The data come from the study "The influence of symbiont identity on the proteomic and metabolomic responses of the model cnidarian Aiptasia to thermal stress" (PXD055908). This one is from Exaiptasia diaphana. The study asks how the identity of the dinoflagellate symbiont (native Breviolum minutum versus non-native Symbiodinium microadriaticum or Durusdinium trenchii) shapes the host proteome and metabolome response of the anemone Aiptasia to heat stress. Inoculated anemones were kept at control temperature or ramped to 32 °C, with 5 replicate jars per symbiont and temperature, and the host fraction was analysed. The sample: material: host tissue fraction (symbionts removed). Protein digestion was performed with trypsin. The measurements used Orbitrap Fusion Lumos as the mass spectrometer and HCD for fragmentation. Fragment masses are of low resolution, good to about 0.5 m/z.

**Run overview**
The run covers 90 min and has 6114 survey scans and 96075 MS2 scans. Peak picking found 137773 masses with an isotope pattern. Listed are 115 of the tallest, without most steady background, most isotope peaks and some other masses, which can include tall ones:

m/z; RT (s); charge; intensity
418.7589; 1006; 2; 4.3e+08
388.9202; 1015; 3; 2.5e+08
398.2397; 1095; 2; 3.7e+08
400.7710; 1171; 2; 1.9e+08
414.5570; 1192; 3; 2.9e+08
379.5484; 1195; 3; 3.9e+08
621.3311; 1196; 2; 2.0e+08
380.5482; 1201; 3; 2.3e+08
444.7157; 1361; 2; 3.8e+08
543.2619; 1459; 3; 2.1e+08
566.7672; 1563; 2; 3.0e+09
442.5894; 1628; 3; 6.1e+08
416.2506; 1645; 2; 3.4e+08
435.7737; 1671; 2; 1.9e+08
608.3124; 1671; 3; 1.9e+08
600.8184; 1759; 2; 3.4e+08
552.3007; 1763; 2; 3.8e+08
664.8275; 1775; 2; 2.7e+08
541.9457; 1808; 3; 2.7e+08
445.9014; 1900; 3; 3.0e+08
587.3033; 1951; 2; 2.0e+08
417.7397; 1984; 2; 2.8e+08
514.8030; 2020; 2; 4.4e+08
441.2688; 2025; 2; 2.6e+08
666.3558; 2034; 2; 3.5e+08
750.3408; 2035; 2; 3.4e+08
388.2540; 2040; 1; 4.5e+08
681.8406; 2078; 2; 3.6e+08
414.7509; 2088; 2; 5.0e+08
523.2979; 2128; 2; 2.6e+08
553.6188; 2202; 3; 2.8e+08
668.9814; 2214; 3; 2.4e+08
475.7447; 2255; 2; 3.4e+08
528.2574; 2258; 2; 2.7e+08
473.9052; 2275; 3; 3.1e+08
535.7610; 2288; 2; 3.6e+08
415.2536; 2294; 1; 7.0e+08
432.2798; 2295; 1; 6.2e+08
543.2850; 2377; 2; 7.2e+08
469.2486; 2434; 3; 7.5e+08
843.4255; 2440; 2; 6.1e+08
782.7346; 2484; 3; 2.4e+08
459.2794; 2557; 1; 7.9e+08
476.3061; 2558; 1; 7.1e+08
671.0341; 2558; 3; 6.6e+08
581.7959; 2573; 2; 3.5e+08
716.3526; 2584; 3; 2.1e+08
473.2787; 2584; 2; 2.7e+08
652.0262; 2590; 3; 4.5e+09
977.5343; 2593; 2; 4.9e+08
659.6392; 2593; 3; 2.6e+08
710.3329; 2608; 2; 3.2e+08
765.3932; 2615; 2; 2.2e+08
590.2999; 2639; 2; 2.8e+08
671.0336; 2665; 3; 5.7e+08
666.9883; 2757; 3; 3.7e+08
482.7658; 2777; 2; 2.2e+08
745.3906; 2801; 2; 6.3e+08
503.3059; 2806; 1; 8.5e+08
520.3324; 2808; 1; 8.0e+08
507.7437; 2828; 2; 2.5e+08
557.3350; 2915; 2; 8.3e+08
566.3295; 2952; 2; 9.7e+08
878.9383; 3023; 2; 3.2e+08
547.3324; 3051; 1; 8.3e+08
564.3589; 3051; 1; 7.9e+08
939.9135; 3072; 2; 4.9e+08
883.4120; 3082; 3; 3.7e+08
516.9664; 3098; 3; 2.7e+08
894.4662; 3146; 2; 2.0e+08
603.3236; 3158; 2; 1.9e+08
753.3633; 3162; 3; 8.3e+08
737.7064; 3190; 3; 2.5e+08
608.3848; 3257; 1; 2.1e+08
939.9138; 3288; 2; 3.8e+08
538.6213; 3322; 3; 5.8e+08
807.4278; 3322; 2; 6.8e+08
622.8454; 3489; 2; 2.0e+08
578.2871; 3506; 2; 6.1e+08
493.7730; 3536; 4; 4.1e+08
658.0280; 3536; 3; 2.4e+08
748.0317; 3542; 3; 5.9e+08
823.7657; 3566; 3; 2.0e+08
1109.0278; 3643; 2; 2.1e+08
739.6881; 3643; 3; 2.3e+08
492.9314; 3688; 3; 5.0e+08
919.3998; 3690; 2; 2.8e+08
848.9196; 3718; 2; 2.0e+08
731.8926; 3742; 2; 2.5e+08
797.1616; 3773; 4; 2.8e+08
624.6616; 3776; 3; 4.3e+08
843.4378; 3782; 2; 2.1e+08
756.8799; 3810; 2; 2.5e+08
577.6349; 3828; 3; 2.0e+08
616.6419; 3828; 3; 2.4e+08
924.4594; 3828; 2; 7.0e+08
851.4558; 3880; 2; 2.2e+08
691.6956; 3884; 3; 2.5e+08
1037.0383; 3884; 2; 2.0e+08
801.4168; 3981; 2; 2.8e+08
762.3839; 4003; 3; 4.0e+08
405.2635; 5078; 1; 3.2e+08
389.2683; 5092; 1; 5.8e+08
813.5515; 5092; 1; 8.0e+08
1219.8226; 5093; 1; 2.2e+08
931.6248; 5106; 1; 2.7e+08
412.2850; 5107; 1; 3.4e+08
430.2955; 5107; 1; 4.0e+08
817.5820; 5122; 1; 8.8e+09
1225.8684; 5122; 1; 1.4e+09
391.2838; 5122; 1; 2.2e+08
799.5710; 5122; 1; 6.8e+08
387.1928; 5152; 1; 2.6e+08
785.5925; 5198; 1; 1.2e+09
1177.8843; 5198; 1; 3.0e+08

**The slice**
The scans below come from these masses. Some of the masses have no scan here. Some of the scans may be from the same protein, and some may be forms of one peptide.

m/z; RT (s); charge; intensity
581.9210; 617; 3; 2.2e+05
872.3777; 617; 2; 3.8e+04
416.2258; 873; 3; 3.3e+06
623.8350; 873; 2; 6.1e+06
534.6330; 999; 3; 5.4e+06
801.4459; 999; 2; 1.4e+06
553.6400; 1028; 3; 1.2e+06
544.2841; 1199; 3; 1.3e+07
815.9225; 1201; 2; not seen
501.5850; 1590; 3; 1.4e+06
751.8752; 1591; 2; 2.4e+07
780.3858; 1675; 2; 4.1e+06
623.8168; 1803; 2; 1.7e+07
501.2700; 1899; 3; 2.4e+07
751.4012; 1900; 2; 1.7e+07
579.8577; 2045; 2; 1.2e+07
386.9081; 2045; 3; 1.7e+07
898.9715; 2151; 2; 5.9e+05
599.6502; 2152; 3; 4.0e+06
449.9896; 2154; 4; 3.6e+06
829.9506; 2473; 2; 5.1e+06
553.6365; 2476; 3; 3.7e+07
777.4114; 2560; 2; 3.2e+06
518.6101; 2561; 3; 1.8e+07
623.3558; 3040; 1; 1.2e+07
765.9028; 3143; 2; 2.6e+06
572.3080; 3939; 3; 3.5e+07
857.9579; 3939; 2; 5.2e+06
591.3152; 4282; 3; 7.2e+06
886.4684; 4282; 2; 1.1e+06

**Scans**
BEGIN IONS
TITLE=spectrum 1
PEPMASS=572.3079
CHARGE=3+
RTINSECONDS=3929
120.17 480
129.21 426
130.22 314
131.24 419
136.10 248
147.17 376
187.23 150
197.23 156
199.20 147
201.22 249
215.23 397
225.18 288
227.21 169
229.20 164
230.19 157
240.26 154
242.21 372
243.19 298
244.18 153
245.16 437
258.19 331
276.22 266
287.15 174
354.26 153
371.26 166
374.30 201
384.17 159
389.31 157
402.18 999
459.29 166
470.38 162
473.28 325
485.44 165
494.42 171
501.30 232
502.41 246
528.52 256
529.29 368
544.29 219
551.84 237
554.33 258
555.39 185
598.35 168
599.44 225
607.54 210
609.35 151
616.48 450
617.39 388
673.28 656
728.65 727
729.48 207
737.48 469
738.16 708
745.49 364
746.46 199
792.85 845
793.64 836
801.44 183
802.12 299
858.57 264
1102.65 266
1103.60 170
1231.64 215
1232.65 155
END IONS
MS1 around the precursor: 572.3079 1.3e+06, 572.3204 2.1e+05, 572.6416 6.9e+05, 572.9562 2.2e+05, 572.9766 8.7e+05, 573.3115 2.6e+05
Hits:
- IQELEDEIKDLLEK (confidence 0.99)
Assignments:
129.21 → y1-H2O
147.17 → y1
225.18 → b2-NH3
242.21 → b2
258.19 → y2-H2O
276.22 → y2
287.15 → y7+++
354.26 → b3-NH3
371.26 → b3
389.31 → y3
494.42 → y8++
502.41 → y4
551.84 → y9++
598.35 → b10-H2O++
599.44 → y5-H2O
607.54 → b10++ or y10-H2O++
616.48 → y10++
617.39 → y5
673.28 → y11++
737.48 → y12++
745.49 → y6
746.46 → y6 isotope
801.44 → y13++
858.57 → y7
1102.65 → y9
1103.60 → y9 isotope
1231.64 → y10
1232.65 → y10 isotope

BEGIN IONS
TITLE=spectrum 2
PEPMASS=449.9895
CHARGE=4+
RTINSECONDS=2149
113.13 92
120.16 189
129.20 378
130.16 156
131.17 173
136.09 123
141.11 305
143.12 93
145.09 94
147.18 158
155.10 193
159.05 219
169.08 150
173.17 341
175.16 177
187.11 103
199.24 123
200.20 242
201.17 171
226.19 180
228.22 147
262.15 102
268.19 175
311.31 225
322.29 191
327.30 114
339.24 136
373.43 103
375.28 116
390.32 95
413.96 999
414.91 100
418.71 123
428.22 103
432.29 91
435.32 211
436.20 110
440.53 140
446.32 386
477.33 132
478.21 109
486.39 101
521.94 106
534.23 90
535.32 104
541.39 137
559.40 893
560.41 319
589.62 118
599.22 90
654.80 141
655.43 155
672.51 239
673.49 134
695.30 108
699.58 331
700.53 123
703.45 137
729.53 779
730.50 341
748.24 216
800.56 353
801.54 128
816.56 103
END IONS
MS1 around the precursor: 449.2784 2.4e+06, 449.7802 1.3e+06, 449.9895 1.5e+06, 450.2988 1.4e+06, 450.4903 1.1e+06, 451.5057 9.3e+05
Hits:
- GTGSGELEIHLAEIKDK (confidence 0.90)
Assignments:
129.20 → y1-H2O
131.17 → a2
141.11 → b2-H2O
147.18 → y1
159.05 → b2
262.15 → y2
390.32 → y3
413.96 → b9-H2O++
477.33 → y8++
654.80 → y11++
703.45 → y6
748.24 → y13++
816.56 → y7

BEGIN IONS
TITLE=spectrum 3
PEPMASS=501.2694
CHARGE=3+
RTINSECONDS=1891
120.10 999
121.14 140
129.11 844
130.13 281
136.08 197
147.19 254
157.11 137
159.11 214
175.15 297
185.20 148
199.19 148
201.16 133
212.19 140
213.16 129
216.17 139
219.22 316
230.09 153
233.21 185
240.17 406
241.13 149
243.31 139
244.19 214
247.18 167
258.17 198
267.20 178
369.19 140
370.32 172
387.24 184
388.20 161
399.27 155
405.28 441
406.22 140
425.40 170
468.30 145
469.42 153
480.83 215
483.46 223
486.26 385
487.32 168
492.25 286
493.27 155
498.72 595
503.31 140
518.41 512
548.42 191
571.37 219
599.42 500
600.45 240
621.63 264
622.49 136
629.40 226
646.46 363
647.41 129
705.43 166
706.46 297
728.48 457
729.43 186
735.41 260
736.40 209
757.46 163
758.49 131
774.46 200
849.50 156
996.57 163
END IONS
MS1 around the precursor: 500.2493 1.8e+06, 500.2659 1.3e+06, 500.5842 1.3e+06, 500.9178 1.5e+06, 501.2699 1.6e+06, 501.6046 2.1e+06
Hits:
- RIESLEQQITER (confidence 0.99)
Assignments:
129.11 → a1
175.15 → y1
387.24 → y3-H2O
399.27 → b3
405.28 → y3
406.22 → y3 isotope
468.30 → b4-H2O
486.26 → b4
487.32 → b4 isotope
518.41 → y4
599.42 → b5
600.45 → b5 isotope
629.40 → y5-NH3
646.46 → y5
647.41 → y5 isotope
728.48 → b6
729.43 → b6 isotope
757.46 → y6-NH3
774.46 → y6

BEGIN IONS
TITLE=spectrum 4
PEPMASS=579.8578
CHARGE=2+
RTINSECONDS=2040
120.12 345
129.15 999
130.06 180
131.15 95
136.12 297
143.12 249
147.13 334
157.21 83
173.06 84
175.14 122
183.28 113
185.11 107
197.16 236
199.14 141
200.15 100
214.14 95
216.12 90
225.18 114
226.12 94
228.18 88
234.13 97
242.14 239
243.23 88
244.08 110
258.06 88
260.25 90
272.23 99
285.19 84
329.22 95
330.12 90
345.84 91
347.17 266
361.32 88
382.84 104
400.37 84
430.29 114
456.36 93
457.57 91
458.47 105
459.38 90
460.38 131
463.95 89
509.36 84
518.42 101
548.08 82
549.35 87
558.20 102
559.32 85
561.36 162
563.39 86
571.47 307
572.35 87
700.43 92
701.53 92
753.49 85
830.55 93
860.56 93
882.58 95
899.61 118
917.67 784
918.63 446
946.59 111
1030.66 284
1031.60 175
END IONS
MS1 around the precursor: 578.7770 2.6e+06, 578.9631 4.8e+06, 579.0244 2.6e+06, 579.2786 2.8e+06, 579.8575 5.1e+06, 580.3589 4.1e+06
Hits:
- KLSELQISLK (confidence 0.99)
Assignments:
129.15 → y1-H2O
147.13 → y1
214.14 → a2
225.18 → b2-NH3
242.14 → b2
260.25 → y2
329.22 → b3
347.17 → y3
430.29 → a4
458.47 → b4
460.38 → y4
830.55 → y7
882.58 → b8-NH3
899.61 → b8
917.67 → y8
918.63 → y8 isotope
1030.66 → y9
1031.60 → y9 isotope

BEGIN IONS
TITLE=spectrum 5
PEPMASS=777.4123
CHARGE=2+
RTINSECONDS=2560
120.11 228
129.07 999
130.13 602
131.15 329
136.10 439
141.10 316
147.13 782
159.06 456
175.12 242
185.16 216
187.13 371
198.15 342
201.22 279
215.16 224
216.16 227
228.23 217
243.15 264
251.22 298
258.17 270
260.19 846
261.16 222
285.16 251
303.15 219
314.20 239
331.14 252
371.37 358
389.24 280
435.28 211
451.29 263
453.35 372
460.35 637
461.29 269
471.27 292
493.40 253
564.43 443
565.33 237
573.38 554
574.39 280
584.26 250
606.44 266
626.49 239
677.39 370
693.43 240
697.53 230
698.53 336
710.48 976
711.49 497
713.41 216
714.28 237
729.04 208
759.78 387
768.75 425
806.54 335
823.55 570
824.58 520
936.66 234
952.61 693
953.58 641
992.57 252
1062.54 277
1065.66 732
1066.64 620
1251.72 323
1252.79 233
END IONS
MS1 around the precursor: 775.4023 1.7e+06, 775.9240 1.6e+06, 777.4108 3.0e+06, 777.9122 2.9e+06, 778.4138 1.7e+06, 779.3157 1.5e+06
Relative to scan 2, the neutral mass is about 243.12 Da lighter. Recurring here: scan 2's b2 and y1. Moved by the same mass, divided by the ion's charge: scan 2's y6 to 460.35 (y4 here), y7 to 573.38 (y5 here), y13++ to 626.49 (y11++ here).
Hits:
- GTGSGELEIHLAEIK (confidence 0.99)
Assignments:
129.07 → y1-H2O
141.10 → b2-H2O
147.13 → y1
159.06 → b2
198.15 → b3-H2O
216.16 → b3
243.15 → y2-NH3
260.19 → y2
285.16 → b4-H2O
303.15 → b4
389.24 → y3
460.35 → y4
461.29 → y4 isotope
471.27 → b6-H2O
573.38 → y5
574.39 → y5 isotope
584.26 → b7-H2O
626.49 → y11++
693.43 → y6-NH3
698.53 → y13++
710.48 → y6
711.49 → y6 isotope
713.41 → b8-H2O
768.75 → precursor-H2O++
823.55 → y7
952.61 → y8
1065.66 → y9
1066.64 → y9 isotope
1251.72 → y11
1252.79 → y11 isotope

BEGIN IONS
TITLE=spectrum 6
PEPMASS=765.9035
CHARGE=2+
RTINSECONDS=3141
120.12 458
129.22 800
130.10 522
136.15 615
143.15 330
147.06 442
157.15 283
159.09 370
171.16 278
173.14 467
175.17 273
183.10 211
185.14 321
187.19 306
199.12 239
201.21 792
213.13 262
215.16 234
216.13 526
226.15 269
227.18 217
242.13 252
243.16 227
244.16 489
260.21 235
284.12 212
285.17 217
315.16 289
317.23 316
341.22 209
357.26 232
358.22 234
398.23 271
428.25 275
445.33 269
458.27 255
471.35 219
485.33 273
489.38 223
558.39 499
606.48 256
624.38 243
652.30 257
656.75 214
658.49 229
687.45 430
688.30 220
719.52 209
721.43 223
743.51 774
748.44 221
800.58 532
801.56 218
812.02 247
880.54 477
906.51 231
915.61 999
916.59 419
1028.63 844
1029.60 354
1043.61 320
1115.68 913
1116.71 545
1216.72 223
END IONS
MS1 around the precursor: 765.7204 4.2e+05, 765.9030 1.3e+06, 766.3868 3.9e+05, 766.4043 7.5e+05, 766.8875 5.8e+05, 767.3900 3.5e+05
Hits:
- AENTSLDIELQGLK (confidence 0.99)
Assignments:
129.22 → y1-H2O
147.06 → y1
173.14 → a2
183.10 → b2-H2O
201.21 → b2
242.13 → y2-H2O
260.21 → y2
315.16 → b3
317.23 → y3
398.23 → b4-H2O
428.25 → y4-NH3
445.33 → y4
458.27 → y8++
485.33 → b5-H2O
558.39 → y5
687.45 → y6
688.30 → y6 isotope
721.43 → y13-H2O++
800.58 → y7
801.56 → y7 isotope
915.61 → y8
916.59 → y8 isotope
1028.63 → y9
1029.60 → y9 isotope
1115.68 → y10
1116.71 → y10 isotope
1216.72 → y11

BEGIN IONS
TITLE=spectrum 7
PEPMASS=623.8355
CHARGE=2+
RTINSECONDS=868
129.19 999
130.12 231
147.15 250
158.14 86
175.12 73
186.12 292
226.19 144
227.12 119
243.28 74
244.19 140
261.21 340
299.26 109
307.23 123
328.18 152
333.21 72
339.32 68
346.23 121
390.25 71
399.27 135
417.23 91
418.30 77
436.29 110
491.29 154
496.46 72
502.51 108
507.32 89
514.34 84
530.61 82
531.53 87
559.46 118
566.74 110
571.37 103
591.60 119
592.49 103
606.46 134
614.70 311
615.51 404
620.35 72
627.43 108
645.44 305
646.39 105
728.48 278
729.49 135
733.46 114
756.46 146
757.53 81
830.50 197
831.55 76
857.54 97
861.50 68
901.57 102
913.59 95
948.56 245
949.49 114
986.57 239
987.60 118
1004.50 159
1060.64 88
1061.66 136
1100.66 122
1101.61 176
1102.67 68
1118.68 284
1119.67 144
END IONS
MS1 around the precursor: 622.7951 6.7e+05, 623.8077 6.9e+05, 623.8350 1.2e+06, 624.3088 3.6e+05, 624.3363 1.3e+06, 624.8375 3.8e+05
Hits:
- KGISQLETENK (confidence 0.99)
Assignments:
129.19 → y1-H2O
147.15 → y1
158.14 → a2
186.12 → b2
243.28 → y2-H2O
244.19 → y2-NH3
261.21 → y2
299.26 → b3
390.25 → y3
491.29 → y4
496.46 → b5-H2O
514.34 → b5
531.53 → y9++
614.70 → precursor-H2O++
620.35 → y5
627.43 → b6
728.48 → a7
733.46 → y6
756.46 → b7
757.53 → b7 isotope
857.54 → b8
861.50 → y7
948.56 → y8
949.49 → y8 isotope
986.57 → b9
987.60 → b9 isotope
1061.66 → y9
1100.66 → b10
1101.61 → y10-NH3
1102.67 → y10-NH3 isotope
1118.68 → y10
1119.67 → y10 isotope

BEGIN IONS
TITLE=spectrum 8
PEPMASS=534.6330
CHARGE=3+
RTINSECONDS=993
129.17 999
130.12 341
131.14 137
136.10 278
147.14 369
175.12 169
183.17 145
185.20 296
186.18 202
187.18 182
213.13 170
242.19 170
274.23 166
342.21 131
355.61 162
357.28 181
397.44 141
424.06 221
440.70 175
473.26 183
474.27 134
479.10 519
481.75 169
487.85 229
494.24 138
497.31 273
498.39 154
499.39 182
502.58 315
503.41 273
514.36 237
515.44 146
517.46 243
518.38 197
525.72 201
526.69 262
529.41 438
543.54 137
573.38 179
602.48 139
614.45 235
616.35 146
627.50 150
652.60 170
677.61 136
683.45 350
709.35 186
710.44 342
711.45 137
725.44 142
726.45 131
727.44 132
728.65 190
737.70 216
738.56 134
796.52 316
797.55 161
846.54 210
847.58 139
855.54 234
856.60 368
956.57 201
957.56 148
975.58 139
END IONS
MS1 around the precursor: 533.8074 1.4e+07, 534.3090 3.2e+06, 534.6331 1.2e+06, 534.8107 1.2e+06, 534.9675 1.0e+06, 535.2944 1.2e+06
Compared with scan 7, the neutral mass is about 355.22 Da heavier. Recurring here: scan 7's b5, b6 and y1. Shifted by that mass: that scan's y2 to 616.35 (y5 here), y4 to 846.54 (y7 here), y5 to 975.58 (y8 here).
Hits:
- KGISQLETENKNLK (confidence 0.99)
Assignments:
129.17 → y1-H2O
147.14 → y1
357.28 → y3-NH3
424.06 → y7++
497.31 → b5-NH3
502.58 → y4
514.36 → b5
616.35 → y5
627.50 → b6
652.60 → y11++
727.44 → y6-H2O
728.65 → b13++ or y13-H2O++
737.70 → y13++
846.54 → y7
847.58 → y7 isotope
975.58 → y8

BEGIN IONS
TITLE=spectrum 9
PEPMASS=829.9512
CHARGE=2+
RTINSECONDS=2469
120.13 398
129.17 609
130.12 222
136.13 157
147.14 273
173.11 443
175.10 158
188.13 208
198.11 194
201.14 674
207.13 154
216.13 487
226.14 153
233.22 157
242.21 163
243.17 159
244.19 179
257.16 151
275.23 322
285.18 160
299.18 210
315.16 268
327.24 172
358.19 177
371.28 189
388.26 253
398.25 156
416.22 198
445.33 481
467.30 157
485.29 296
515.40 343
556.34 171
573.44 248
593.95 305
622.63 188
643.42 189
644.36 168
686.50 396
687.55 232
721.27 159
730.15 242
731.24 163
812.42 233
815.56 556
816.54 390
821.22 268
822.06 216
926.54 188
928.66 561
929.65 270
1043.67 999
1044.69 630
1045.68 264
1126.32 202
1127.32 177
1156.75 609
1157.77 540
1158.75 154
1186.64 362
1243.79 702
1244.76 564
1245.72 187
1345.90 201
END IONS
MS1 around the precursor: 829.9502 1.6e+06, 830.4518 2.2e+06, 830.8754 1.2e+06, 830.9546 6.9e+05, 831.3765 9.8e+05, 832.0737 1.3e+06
Against scan 6, the neutral mass is about 128.10 Da heavier. Shared peaks include scan 6's b2, b3 and y1. Shifted by that mass: that scan's y3 to 445.33 (y4 here), y4 to 573.44 (y5 here), y5 to 686.50 (y6 here), y6 to 815.56 (y7 here), y7 to 928.66 (y8 here).
Hits:
- AENTSLDIELQGLKK (confidence 0.99)
Assignments:
129.17 → y1-H2O
147.14 → y1
173.11 → a2
201.14 → b2
257.16 → y2-H2O
275.23 → y2
315.16 → b3
371.28 → y3-NH3
388.26 → y3 or a4
398.25 → b4-H2O
416.22 → b4
445.33 → y4
485.29 → b5-H2O
556.34 → y5-NH3
573.44 → y5
622.63 → y11++
686.50 → y6
687.55 → y6 isotope
730.15 → y13++
815.56 → y7
821.22 → precursor-H2O++
928.66 → y8
929.65 → y8 isotope
1043.67 → y9
1044.69 → y9 isotope
1156.75 → y10
1157.77 → y10 isotope
1243.79 → y11
1244.76 → y11 isotope

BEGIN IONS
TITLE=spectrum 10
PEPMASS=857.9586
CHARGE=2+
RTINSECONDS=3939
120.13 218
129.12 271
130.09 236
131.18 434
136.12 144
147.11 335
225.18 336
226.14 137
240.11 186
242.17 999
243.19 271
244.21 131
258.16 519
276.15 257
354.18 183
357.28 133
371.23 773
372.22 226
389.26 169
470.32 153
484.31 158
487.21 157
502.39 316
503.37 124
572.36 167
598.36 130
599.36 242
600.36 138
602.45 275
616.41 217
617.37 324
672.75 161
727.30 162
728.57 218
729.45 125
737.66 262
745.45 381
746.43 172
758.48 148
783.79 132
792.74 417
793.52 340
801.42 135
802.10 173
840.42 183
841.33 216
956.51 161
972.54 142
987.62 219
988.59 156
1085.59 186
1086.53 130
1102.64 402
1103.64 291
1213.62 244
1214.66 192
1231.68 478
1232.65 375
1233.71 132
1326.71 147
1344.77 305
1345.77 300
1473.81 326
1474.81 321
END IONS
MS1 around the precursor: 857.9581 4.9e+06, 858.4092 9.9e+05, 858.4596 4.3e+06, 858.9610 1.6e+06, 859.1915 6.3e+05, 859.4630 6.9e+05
Same neutral mass as scan 1, in a different charge state and at about the same time. The peaks in common include scan 1's y4, y5, y6, y9, y10, y10++, y12++ and y13++.
Hits:
- IQELEDEIKDLLEK (confidence 0.99)
Assignments:
129.12 → y1-H2O
147.11 → y1
225.18 → b2-NH3
242.17 → b2
258.16 → y2-H2O
276.15 → y2
354.18 → b3-NH3
371.23 → b3
389.26 → y3
484.31 → b4
502.39 → y4
503.37 → y4 isotope
599.36 → y5-H2O
616.41 → y10++
617.37 → y5
737.66 → y12++
745.45 → y6
746.43 → y6 isotope
801.42 → y13++
840.42 → b7-NH3
987.62 → y8
988.59 → y8 isotope
1085.59 → y9-NH3
1086.53 → y9-NH3 isotope
1102.64 → y9
1103.64 → y9 isotope
1213.62 → b10
1231.68 → y10
1232.65 → y10 isotope
1326.71 → b11
1344.77 → y11
1345.77 → y11 isotope
1473.81 → y12
1474.81 → y12 isotope

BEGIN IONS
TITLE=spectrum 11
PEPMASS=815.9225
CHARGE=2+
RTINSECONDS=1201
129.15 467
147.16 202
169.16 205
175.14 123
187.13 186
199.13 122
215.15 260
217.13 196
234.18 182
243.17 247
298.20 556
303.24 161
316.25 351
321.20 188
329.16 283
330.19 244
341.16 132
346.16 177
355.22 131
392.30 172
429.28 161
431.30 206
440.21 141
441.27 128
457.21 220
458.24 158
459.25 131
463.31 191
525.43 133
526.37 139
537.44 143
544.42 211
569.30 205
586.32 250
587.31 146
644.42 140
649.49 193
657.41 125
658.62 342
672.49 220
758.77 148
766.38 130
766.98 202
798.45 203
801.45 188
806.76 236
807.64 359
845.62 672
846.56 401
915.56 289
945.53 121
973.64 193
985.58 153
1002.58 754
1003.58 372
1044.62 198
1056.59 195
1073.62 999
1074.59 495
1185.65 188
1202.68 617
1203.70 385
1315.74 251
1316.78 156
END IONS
Hits:
- VSELEASNEQLQRK (confidence 0.99)
Assignments:
129.15 → y1-H2O
147.16 → y1
169.16 → b2-H2O
187.13 → b2
298.20 → b3-H2O
303.24 → y2
316.25 → b3
429.28 → b4
431.30 → y3
526.37 → y4-H2O
537.44 → y9++
544.42 → y4
658.62 → y11++
672.49 → y5
766.38 → y13++
801.45 → y6
915.56 → y7
985.58 → y8-NH3
1002.58 → y8
1003.58 → y8 isotope
1056.59 → y9-NH3
1073.62 → y9
1074.59 → y9 isotope
1185.65 → y10-NH3
1202.68 → y10
1203.70 → y10 isotope
1315.74 → y11
1316.78 → y11 isotope

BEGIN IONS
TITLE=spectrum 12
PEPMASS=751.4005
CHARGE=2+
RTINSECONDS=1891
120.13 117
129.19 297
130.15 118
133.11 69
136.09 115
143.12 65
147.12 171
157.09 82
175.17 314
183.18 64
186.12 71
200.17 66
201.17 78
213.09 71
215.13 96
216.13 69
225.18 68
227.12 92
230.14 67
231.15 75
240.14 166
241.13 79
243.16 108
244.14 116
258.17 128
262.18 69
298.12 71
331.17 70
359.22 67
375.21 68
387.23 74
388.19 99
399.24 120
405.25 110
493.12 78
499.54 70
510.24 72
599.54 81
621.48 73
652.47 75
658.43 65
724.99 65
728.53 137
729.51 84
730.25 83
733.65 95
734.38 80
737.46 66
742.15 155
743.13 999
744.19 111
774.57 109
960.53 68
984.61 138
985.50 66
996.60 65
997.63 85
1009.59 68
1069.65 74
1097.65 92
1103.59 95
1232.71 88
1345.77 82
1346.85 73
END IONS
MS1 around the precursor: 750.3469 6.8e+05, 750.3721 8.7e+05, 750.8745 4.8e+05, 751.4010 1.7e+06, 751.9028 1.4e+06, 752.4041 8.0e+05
Same neutral mass as scan 3, at another charge and at about the same time. The peaks in common include scan 3's b3, b5, b6, y1, y3 and y6.
Hits:
- RIESLEQQITER (confidence 0.99)
Assignments:
129.19 → a1
157.09 → y1-H2O
175.17 → y1
387.23 → y3-H2O
388.19 → y3-NH3
399.24 → b3
405.25 → y3
599.54 → b5
728.53 → b6
729.51 → b6 isotope
774.57 → y6
984.61 → b8
985.50 → b8 isotope
1069.65 → a9
1097.65 → b9
1103.59 → y9
1232.71 → y10
1345.77 → y11
1346.85 → y11 isotope

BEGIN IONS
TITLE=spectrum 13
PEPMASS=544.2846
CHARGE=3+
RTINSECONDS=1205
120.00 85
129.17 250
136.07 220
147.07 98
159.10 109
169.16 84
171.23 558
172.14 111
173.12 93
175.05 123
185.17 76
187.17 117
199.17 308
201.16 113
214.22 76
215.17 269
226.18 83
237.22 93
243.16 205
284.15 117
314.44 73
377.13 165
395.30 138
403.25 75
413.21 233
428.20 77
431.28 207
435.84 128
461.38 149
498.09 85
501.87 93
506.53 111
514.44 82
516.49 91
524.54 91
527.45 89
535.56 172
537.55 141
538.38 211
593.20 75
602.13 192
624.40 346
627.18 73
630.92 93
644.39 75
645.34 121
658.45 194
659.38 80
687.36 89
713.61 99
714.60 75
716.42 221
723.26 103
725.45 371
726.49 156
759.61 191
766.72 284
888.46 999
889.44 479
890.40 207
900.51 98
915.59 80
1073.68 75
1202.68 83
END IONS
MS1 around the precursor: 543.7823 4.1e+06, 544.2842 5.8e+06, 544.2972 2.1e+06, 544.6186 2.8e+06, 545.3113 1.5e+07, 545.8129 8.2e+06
The same neutral mass as scan 11, at another charge and at about the same time. The peaks in common include scan 11's y1, y3, y7, y9, y9++, y10, y11++ and y13++.
Hits:
- VSELEASNEQLQRK (confidence 0.99)
Assignments:
129.17 → y1-H2O
147.07 → y1
159.10 → a2
169.16 → b2-H2O
187.17 → b2
413.21 → y3-H2O
431.28 → y3
501.87 → y8++
537.55 → y9++
538.38 → precursor-H2O+++
602.13 → y10++
658.45 → y11++
716.42 → b7
723.26 → y12++
766.72 → y13++
915.59 → y7
1073.68 → y9
1202.68 → y10

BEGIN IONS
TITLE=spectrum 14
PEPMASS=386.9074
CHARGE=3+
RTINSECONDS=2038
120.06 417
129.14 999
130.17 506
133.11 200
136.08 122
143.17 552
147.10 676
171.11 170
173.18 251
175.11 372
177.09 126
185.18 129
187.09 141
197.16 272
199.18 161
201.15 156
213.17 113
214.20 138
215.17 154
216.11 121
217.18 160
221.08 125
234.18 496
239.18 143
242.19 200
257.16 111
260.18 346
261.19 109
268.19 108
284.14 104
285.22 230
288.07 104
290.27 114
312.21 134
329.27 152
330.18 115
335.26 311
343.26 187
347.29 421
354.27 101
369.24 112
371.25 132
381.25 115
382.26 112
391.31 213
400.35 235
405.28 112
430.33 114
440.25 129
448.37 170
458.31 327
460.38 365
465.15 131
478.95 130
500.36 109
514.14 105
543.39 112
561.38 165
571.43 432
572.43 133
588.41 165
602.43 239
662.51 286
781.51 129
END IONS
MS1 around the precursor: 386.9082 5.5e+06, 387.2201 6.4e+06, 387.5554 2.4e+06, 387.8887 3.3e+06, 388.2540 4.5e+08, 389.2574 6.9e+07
Same neutral mass as scan 4, in a different charge state and at about the same time. The peaks in common include scan 4's b2, b3, b4, y1, y2, y3 and y4.
Hits:
- KLSELQISLK (confidence 0.99)
Assignments:
129.14 → y1-H2O
147.10 → y1
214.20 → a2
242.19 → b2
260.18 → y2
312.21 → b3-NH3
329.27 → b3
347.29 → y3
381.25 → precursor-H2O+++
430.33 → a4
440.25 → b4-H2O
458.31 → b4
460.38 → y4
571.43 → b5
572.43 → b5 isotope
588.41 → y5

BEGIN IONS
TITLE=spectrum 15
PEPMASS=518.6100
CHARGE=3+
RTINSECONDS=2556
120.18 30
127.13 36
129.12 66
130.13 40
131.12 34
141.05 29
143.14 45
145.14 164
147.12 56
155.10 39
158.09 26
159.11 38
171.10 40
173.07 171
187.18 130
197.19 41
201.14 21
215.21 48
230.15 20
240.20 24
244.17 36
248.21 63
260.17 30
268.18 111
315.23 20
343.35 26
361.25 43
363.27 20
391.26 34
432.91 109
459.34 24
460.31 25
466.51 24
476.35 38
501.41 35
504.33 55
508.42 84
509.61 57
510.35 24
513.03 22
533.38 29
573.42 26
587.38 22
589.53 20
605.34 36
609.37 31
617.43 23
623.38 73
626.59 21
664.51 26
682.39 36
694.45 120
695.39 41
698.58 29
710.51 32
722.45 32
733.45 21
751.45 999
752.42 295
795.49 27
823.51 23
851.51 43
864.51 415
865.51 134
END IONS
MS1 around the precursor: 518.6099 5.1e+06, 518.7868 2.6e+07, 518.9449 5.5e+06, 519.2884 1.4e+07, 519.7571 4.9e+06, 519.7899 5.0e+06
Same neutral mass as scan 5, in a different charge state and at about the same time. Recurring here: scan 5's b2, y1, y2, y4, y5, y6 and y7.
Hits:
- GTGSGELEIHLAEIK (confidence 0.90)
Assignments:
147.12 → y1
159.11 → b2
260.17 → y2
460.31 → y4
533.38 → y9++
573.42 → y5
710.51 → y6
823.51 → y7

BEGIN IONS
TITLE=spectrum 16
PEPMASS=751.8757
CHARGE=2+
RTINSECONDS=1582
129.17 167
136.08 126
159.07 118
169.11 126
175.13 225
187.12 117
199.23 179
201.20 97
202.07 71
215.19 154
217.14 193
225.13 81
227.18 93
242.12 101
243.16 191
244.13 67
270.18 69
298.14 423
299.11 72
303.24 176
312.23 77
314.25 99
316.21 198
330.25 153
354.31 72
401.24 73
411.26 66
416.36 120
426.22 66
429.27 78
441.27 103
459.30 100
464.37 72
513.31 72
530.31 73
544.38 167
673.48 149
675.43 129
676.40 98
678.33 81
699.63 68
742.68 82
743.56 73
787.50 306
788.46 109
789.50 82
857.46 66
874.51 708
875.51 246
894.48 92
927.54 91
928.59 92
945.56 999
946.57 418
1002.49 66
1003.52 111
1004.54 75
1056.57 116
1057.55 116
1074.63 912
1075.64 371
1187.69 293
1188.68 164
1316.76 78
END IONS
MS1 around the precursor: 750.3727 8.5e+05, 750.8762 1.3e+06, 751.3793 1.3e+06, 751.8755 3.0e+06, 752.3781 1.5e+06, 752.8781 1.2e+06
Compared with scan 11, the neutral mass is about 128.09 Da lighter. Shared peaks include that scan's b2, b3 and b4. Shifted by that mass: that scan's y2 to 175.13 (y1 here), y3 to 303.24 (y2 here), y4 to 416.36 (y3 here), y5 to 544.38 (y4 here), y6 to 673.48 (y5 here).
Hits:
- VSELEASNEQLQR (confidence 0.99)
Assignments:
159.07 → a2
169.11 → b2-H2O
175.13 → y1
187.12 → b2
298.14 → b3-H2O
303.24 → y2
316.21 → b3
401.24 → a4
411.26 → b4-H2O
416.36 → y3
429.27 → b4
464.37 → y8-H2O++
530.31 → a5
544.38 → y4
673.48 → y5
787.50 → y6
788.46 → y6 isotope
857.46 → y7-NH3
874.51 → y7
875.51 → y7 isotope
927.54 → y8-H2O
928.59 → y8-NH3
945.56 → y8
946.57 → y8 isotope
1056.57 → y9-H2O
1074.63 → y9
1075.64 → y9 isotope
1187.69 → y10
1188.68 → y10 isotope
1316.76 → y11

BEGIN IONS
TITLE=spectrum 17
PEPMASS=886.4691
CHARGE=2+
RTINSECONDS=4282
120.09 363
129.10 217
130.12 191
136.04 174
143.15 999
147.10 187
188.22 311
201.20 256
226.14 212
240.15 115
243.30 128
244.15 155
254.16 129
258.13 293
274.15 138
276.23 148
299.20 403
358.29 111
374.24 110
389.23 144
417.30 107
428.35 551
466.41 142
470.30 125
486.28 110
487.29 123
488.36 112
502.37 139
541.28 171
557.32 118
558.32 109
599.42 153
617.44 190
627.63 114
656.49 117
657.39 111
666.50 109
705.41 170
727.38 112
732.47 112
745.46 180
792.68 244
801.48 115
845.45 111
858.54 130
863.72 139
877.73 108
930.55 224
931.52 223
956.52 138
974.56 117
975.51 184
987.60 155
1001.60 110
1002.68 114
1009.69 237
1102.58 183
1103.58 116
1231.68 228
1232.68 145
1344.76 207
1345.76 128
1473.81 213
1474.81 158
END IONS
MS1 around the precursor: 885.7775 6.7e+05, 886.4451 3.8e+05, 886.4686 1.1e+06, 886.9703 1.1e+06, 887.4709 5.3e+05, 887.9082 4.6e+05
Compared with scan 10, this peptide measures about 57.02 Da heavier. The peaks in common include that scan's y5, y6, y8, y9, y10, y11, y12 and y13++. Moved by the same mass: that scan's b2 to 299.20, b3 to 428.35, b4 to 541.28.
Hits:
- [Carbamidomethyl]-IQELEDEIKDLLEK (confidence 0.90)
Assignments:
129.10 → y1-H2O
143.15 → a1
147.10 → y1
258.13 → y2-H2O
276.23 → y2
299.20 → b2
389.23 → y3
428.35 → b3
502.37 → y4
541.28 → b4
599.42 → y5-H2O
617.44 → y5
745.46 → y6
801.48 → y13++
858.54 → y7
877.73 → precursor-H2O++
987.60 → y8
1102.58 → y9
1103.58 → y9 isotope
1231.68 → y10
1232.68 → y10 isotope
1344.76 → y11
1345.76 → y11 isotope
1473.81 → y12
1474.81 → y12 isotope

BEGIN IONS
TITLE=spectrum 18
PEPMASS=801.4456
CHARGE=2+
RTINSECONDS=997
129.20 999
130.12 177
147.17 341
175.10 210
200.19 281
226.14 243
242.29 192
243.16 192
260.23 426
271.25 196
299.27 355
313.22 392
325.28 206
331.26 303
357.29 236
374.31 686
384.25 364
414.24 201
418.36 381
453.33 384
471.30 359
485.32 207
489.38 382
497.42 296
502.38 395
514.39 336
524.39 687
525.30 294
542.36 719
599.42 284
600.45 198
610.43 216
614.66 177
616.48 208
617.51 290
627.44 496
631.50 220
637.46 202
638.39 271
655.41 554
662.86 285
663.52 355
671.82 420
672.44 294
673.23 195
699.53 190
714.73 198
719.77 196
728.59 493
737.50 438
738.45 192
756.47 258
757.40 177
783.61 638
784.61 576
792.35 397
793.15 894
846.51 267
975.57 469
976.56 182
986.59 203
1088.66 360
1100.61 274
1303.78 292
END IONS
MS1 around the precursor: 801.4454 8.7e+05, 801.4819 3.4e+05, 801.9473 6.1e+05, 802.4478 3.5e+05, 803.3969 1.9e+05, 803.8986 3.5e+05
Same neutral mass as scan 8, in a different charge state and at about the same time. Shared peaks include scan 8's b5, b6, y1, y4, y5, y7, y8 and y13++.
Hits:
- KGISQLETENKNLK (confidence 0.99)
Assignments:
129.20 → y1-H2O
147.17 → y1
242.29 → y2-H2O
260.23 → y2
271.25 → a3
299.27 → b3
357.29 → y3-NH3
374.31 → y3
485.32 → y4-NH3
497.42 → b5-NH3
502.38 → y4
514.39 → b5
599.42 → a6 or y5-NH3
610.43 → b6-NH3
616.48 → y5
627.44 → b6
728.59 → b13++ or y13-H2O++
737.50 → y13++
756.47 → b7
792.35 → precursor-H2O++
846.51 → y7
975.57 → y8
976.56 → y8 isotope
986.59 → b9
1088.66 → y9
1100.61 → b10
1303.78 → y11

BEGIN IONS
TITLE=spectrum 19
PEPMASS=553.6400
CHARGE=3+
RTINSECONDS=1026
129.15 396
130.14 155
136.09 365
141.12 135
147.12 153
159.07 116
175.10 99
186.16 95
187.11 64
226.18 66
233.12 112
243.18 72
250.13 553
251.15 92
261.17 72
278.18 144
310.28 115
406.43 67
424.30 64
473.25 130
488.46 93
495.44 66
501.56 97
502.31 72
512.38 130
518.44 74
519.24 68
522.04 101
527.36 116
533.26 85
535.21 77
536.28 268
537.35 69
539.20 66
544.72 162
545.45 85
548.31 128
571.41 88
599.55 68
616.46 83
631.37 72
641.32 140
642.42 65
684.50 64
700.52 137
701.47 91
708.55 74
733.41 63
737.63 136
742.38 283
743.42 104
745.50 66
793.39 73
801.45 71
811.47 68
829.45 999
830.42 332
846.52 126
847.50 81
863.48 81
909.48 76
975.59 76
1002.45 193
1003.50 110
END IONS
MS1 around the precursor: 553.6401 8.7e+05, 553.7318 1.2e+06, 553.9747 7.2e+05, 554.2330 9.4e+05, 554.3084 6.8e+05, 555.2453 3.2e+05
Compared with scan 8, this peptide measures about 57.02 Da heavier. Recurring here: scan 8's y1, y4, y5, y7, y8 and y13++. Shifted by that mass: that scan's b5 to 571.41, b6 to 684.50.
Hits:
- [Carbamidomethyl]-KGISQLETENKNLK (confidence 0.80)
- K[Carbamidomethyl]GISQLETENKNLK (confidence 0.10)
The doubt is over which residue is modified.
Assignments under the best match:
129.15 → y1-H2O
147.12 → y1
186.16 → b1
226.18 → b2-NH3
406.43 → y10+++
473.25 → y12+++
488.46 → y8++
502.31 → y4
544.72 → y9++
571.41 → b5
616.46 → y5
684.50 → b6
700.52 → b12++
737.63 → y13++
745.50 → y6
829.45 → y7-NH3
830.42 → y7-NH3 isotope
846.52 → y7
847.50 → y7 isotope
975.59 → y8

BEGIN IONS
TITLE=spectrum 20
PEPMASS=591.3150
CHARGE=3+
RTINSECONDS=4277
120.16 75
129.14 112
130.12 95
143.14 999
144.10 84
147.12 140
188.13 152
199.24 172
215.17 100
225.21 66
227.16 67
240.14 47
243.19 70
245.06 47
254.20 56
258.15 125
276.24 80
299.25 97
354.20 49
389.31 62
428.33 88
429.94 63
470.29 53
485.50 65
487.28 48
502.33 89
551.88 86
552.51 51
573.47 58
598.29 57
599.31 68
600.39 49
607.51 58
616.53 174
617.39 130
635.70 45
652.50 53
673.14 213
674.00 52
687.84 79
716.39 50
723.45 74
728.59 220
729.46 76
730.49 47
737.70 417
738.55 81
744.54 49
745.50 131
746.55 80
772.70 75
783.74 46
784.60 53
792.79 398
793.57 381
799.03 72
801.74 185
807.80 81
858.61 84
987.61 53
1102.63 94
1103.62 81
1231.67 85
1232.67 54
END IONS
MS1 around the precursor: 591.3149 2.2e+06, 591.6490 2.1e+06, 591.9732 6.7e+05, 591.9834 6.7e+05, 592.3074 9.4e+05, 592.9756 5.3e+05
Same neutral mass as scan 17, at another charge and at about the same time. Shared peaks include that scan's y4, y5, y6, y7, y8, y9, y10 and y13++.
Hits:
- [Carbamidomethyl]-IQELEDEIKDLLEK (confidence 0.85)
- something unlisted (confidence 0.15)
Assignments:
129.14 → y1-H2O
143.14 → a1
147.12 → y1
258.15 → y2-H2O
276.24 → y2
299.25 → b2
389.31 → y3
428.33 → b3
429.94 → y7++
502.33 → y4
551.88 → y9++
599.31 → y5-H2O
607.51 → y10-H2O++
616.53 → y10++
617.39 → y5
673.14 → y11++
737.70 → y12++
745.50 → y6
746.55 → y6 isotope
801.74 → y13++
858.61 → y7
987.61 → y8
1102.63 → y9
1103.62 → y9 isotope
1231.67 → y10
1232.67 → y10 isotope

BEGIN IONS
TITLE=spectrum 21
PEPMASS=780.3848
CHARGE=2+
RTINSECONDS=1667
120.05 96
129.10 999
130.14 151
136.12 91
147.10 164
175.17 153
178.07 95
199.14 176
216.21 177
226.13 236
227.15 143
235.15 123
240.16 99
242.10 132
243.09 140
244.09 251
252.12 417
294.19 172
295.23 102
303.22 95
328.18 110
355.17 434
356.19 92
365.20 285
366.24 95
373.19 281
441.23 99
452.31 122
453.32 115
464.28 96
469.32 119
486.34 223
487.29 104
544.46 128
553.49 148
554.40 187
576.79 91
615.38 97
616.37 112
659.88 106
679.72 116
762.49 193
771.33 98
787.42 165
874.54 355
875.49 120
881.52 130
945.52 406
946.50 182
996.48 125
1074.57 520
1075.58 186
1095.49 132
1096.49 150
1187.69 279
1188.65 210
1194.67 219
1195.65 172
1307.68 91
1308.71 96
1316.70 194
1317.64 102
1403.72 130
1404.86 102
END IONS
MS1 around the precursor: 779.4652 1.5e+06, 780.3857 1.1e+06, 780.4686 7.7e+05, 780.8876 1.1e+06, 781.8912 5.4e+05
Relative to scan 16, the neutral mass is about 57.02 Da heavier. Recurring here: scan 16's y2, y4, y6, y7, y8, y9, y10 and y11. Shifted by that mass: that scan's b2 to 244.09, b3 to 373.19, b4 to 486.34.
Hits:
- [Carbamidomethyl]-VSELEASNEQLQR (confidence 0.70)
- something unlisted (confidence 0.30)
Assignments:
129.10 → a1
175.17 → y1
216.21 → a2
226.13 → b2-H2O
244.09 → b2
303.22 → y2
355.17 → b3-H2O
356.19 → b3-H2O isotope
373.19 → b3
486.34 → b4
544.46 → y4
615.38 → b5
771.33 → precursor-H2O++
787.42 → y6
874.54 → y7
875.49 → y7 isotope
945.52 → y8
946.50 → y8 isotope
1074.57 → y9
1075.58 → y9 isotope
1187.69 → y10
1188.65 → y10 isotope
1316.70 → y11
1317.64 → y11 isotope
1403.72 → y12
1404.86 → y12 isotope

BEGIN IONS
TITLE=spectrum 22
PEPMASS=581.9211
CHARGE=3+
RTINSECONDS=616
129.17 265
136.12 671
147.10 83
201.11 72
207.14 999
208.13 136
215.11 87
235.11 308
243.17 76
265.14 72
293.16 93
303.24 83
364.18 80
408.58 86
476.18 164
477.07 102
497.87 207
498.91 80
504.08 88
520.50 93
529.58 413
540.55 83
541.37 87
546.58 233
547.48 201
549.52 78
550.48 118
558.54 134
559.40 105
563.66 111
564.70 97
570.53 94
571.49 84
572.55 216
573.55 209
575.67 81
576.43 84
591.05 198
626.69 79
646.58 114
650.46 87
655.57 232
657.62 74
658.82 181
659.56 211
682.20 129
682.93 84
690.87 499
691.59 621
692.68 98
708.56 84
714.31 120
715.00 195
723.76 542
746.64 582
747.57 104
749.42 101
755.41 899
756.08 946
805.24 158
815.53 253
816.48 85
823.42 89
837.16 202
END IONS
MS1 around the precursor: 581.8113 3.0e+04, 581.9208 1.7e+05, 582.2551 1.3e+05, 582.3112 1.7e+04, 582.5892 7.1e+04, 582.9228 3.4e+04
Hits:
- AYEAENDKDEM[Oxidation]ERK (confidence 0.99)
Assignments:
129.17 → y1-H2O
136.12 → Imm-Y
147.10 → y1
207.14 → a2
235.11 → b2
303.24 → y2
364.18 → b3
476.18 → y7++
591.05 → y9++
655.57 → y10++
690.87 → y11++
755.41 → y12++
823.42 → y6
837.16 → y13++

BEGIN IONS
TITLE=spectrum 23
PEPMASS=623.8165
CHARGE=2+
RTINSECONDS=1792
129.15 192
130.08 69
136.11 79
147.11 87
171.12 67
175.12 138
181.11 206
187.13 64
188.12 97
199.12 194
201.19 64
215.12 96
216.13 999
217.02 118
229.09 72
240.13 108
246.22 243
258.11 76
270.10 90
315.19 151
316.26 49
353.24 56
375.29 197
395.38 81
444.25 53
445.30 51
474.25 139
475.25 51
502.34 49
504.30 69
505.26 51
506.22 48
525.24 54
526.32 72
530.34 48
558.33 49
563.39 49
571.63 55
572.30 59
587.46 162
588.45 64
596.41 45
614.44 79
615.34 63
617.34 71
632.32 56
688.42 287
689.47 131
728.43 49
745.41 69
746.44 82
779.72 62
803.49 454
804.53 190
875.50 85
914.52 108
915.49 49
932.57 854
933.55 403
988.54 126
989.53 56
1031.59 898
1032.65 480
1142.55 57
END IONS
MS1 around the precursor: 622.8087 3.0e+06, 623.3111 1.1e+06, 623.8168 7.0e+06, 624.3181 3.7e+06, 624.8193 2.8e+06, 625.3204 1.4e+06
Hits:
- SQVEDTLVEAR (confidence 0.99)
Assignments:
175.12 → y1
188.12 → a2
199.12 → b2-NH3
216.13 → b2
229.09 → y2-NH3
246.22 → y2
315.19 → b3
375.29 → y3
444.25 → b4
474.25 → y4
475.25 → y4 isotope
587.46 → y5
588.45 → y5 isotope
632.32 → a6
688.42 → y6
689.47 → y6 isotope
745.41 → a7
803.49 → y7
804.53 → y7 isotope
914.52 → y8-H2O
932.57 → y8
933.55 → y8 isotope
1031.59 → y9
1032.65 → y9 isotope
1142.55 → y10-NH3

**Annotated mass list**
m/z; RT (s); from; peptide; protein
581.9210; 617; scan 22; AYEAENDKDEM[Oxidation]ERK; Uncharacterized protein (A0A913XQA7)
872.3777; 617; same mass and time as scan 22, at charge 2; AYEAENDKDEM[Oxidation]ERK; Uncharacterized protein (A0A913XQA7)
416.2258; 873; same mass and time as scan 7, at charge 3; KGISQLETENK; Uncharacterized protein (A0A913XQA7)
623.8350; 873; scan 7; KGISQLETENK; Uncharacterized protein (A0A913XQA7)
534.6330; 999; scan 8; KGISQLETENKNLK; Uncharacterized protein (A0A913XQA7)
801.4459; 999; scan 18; KGISQLETENKNLK; Uncharacterized protein (A0A913XQA7)
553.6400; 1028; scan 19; [Carbamidomethyl]-KGISQLETENKNLK (site uncertain); Uncharacterized protein (A0A913XQA7)
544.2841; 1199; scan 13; VSELEASNEQLQRK; Uncharacterized protein (A0A913XQA7)
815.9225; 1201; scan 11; VSELEASNEQLQRK; Uncharacterized protein (A0A913XQA7)
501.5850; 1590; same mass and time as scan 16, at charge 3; VSELEASNEQLQR; Uncharacterized protein (A0A913XQA7)
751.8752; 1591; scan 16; VSELEASNEQLQR; Uncharacterized protein (A0A913XQA7)
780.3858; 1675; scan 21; [Carbamidomethyl]-VSELEASNEQLQR (uncertain); Uncharacterized protein (A0A913XQA7), if the peptide is right
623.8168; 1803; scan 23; SQVEDTLVEAR; Uncharacterized protein (A0A913XQA7)
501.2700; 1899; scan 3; RIESLEQQITER; Uncharacterized protein (A0A913XQA7)
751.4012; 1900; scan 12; RIESLEQQITER; Uncharacterized protein (A0A913XQA7)
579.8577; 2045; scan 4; KLSELQISLK; Uncharacterized protein (A0A913XQA7)
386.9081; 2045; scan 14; KLSELQISLK; Uncharacterized protein (A0A913XQA7)
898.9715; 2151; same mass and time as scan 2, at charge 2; GTGSGELEIHLAEIKDK; Uncharacterized protein (A0A913XQA7)
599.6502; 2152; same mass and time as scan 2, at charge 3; GTGSGELEIHLAEIKDK; Uncharacterized protein (A0A913XQA7)
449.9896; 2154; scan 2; GTGSGELEIHLAEIKDK; Uncharacterized protein (A0A913XQA7)
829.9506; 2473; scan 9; AENTSLDIELQGLKK; Uncharacterized protein (A0A913XQA7)
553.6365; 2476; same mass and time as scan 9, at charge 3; AENTSLDIELQGLKK; Uncharacterized protein (A0A913XQA7)
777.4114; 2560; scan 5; GTGSGELEIHLAEIK; Uncharacterized protein (A0A913XQA7)
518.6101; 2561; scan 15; GTGSGELEIHLAEIK; Uncharacterized protein (A0A913XQA7)
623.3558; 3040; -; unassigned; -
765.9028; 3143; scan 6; AENTSLDIELQGLK; Uncharacterized protein (A0A913XQA7)
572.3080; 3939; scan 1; IQELEDEIKDLLEK; Uncharacterized protein (A0A913XQA7)
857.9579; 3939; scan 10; IQELEDEIKDLLEK; Uncharacterized protein (A0A913XQA7)
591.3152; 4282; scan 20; [Carbamidomethyl]-IQELEDEIKDLLEK; Uncharacterized protein (A0A913XQA7)
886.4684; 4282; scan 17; [Carbamidomethyl]-IQELEDEIKDLLEK; Uncharacterized protein (A0A913XQA7)

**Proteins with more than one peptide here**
- Scans 1, 2, 3, 4, 5, 6, 7, 8, 9, 10, 11, 12, 13, 14, 15, 16, 17, 18, 19, 20, 22 and 23: 13 peptides of Uncharacterized protein (A0A913XQA7). These scans cover residues 2251-2275, 2320-2333, 2370-2379, 2385-2398, 2427-2440, 2467-2478, 2496-2512 and 2532-2546 of its 2799 residues. Scan 21 may belong here too.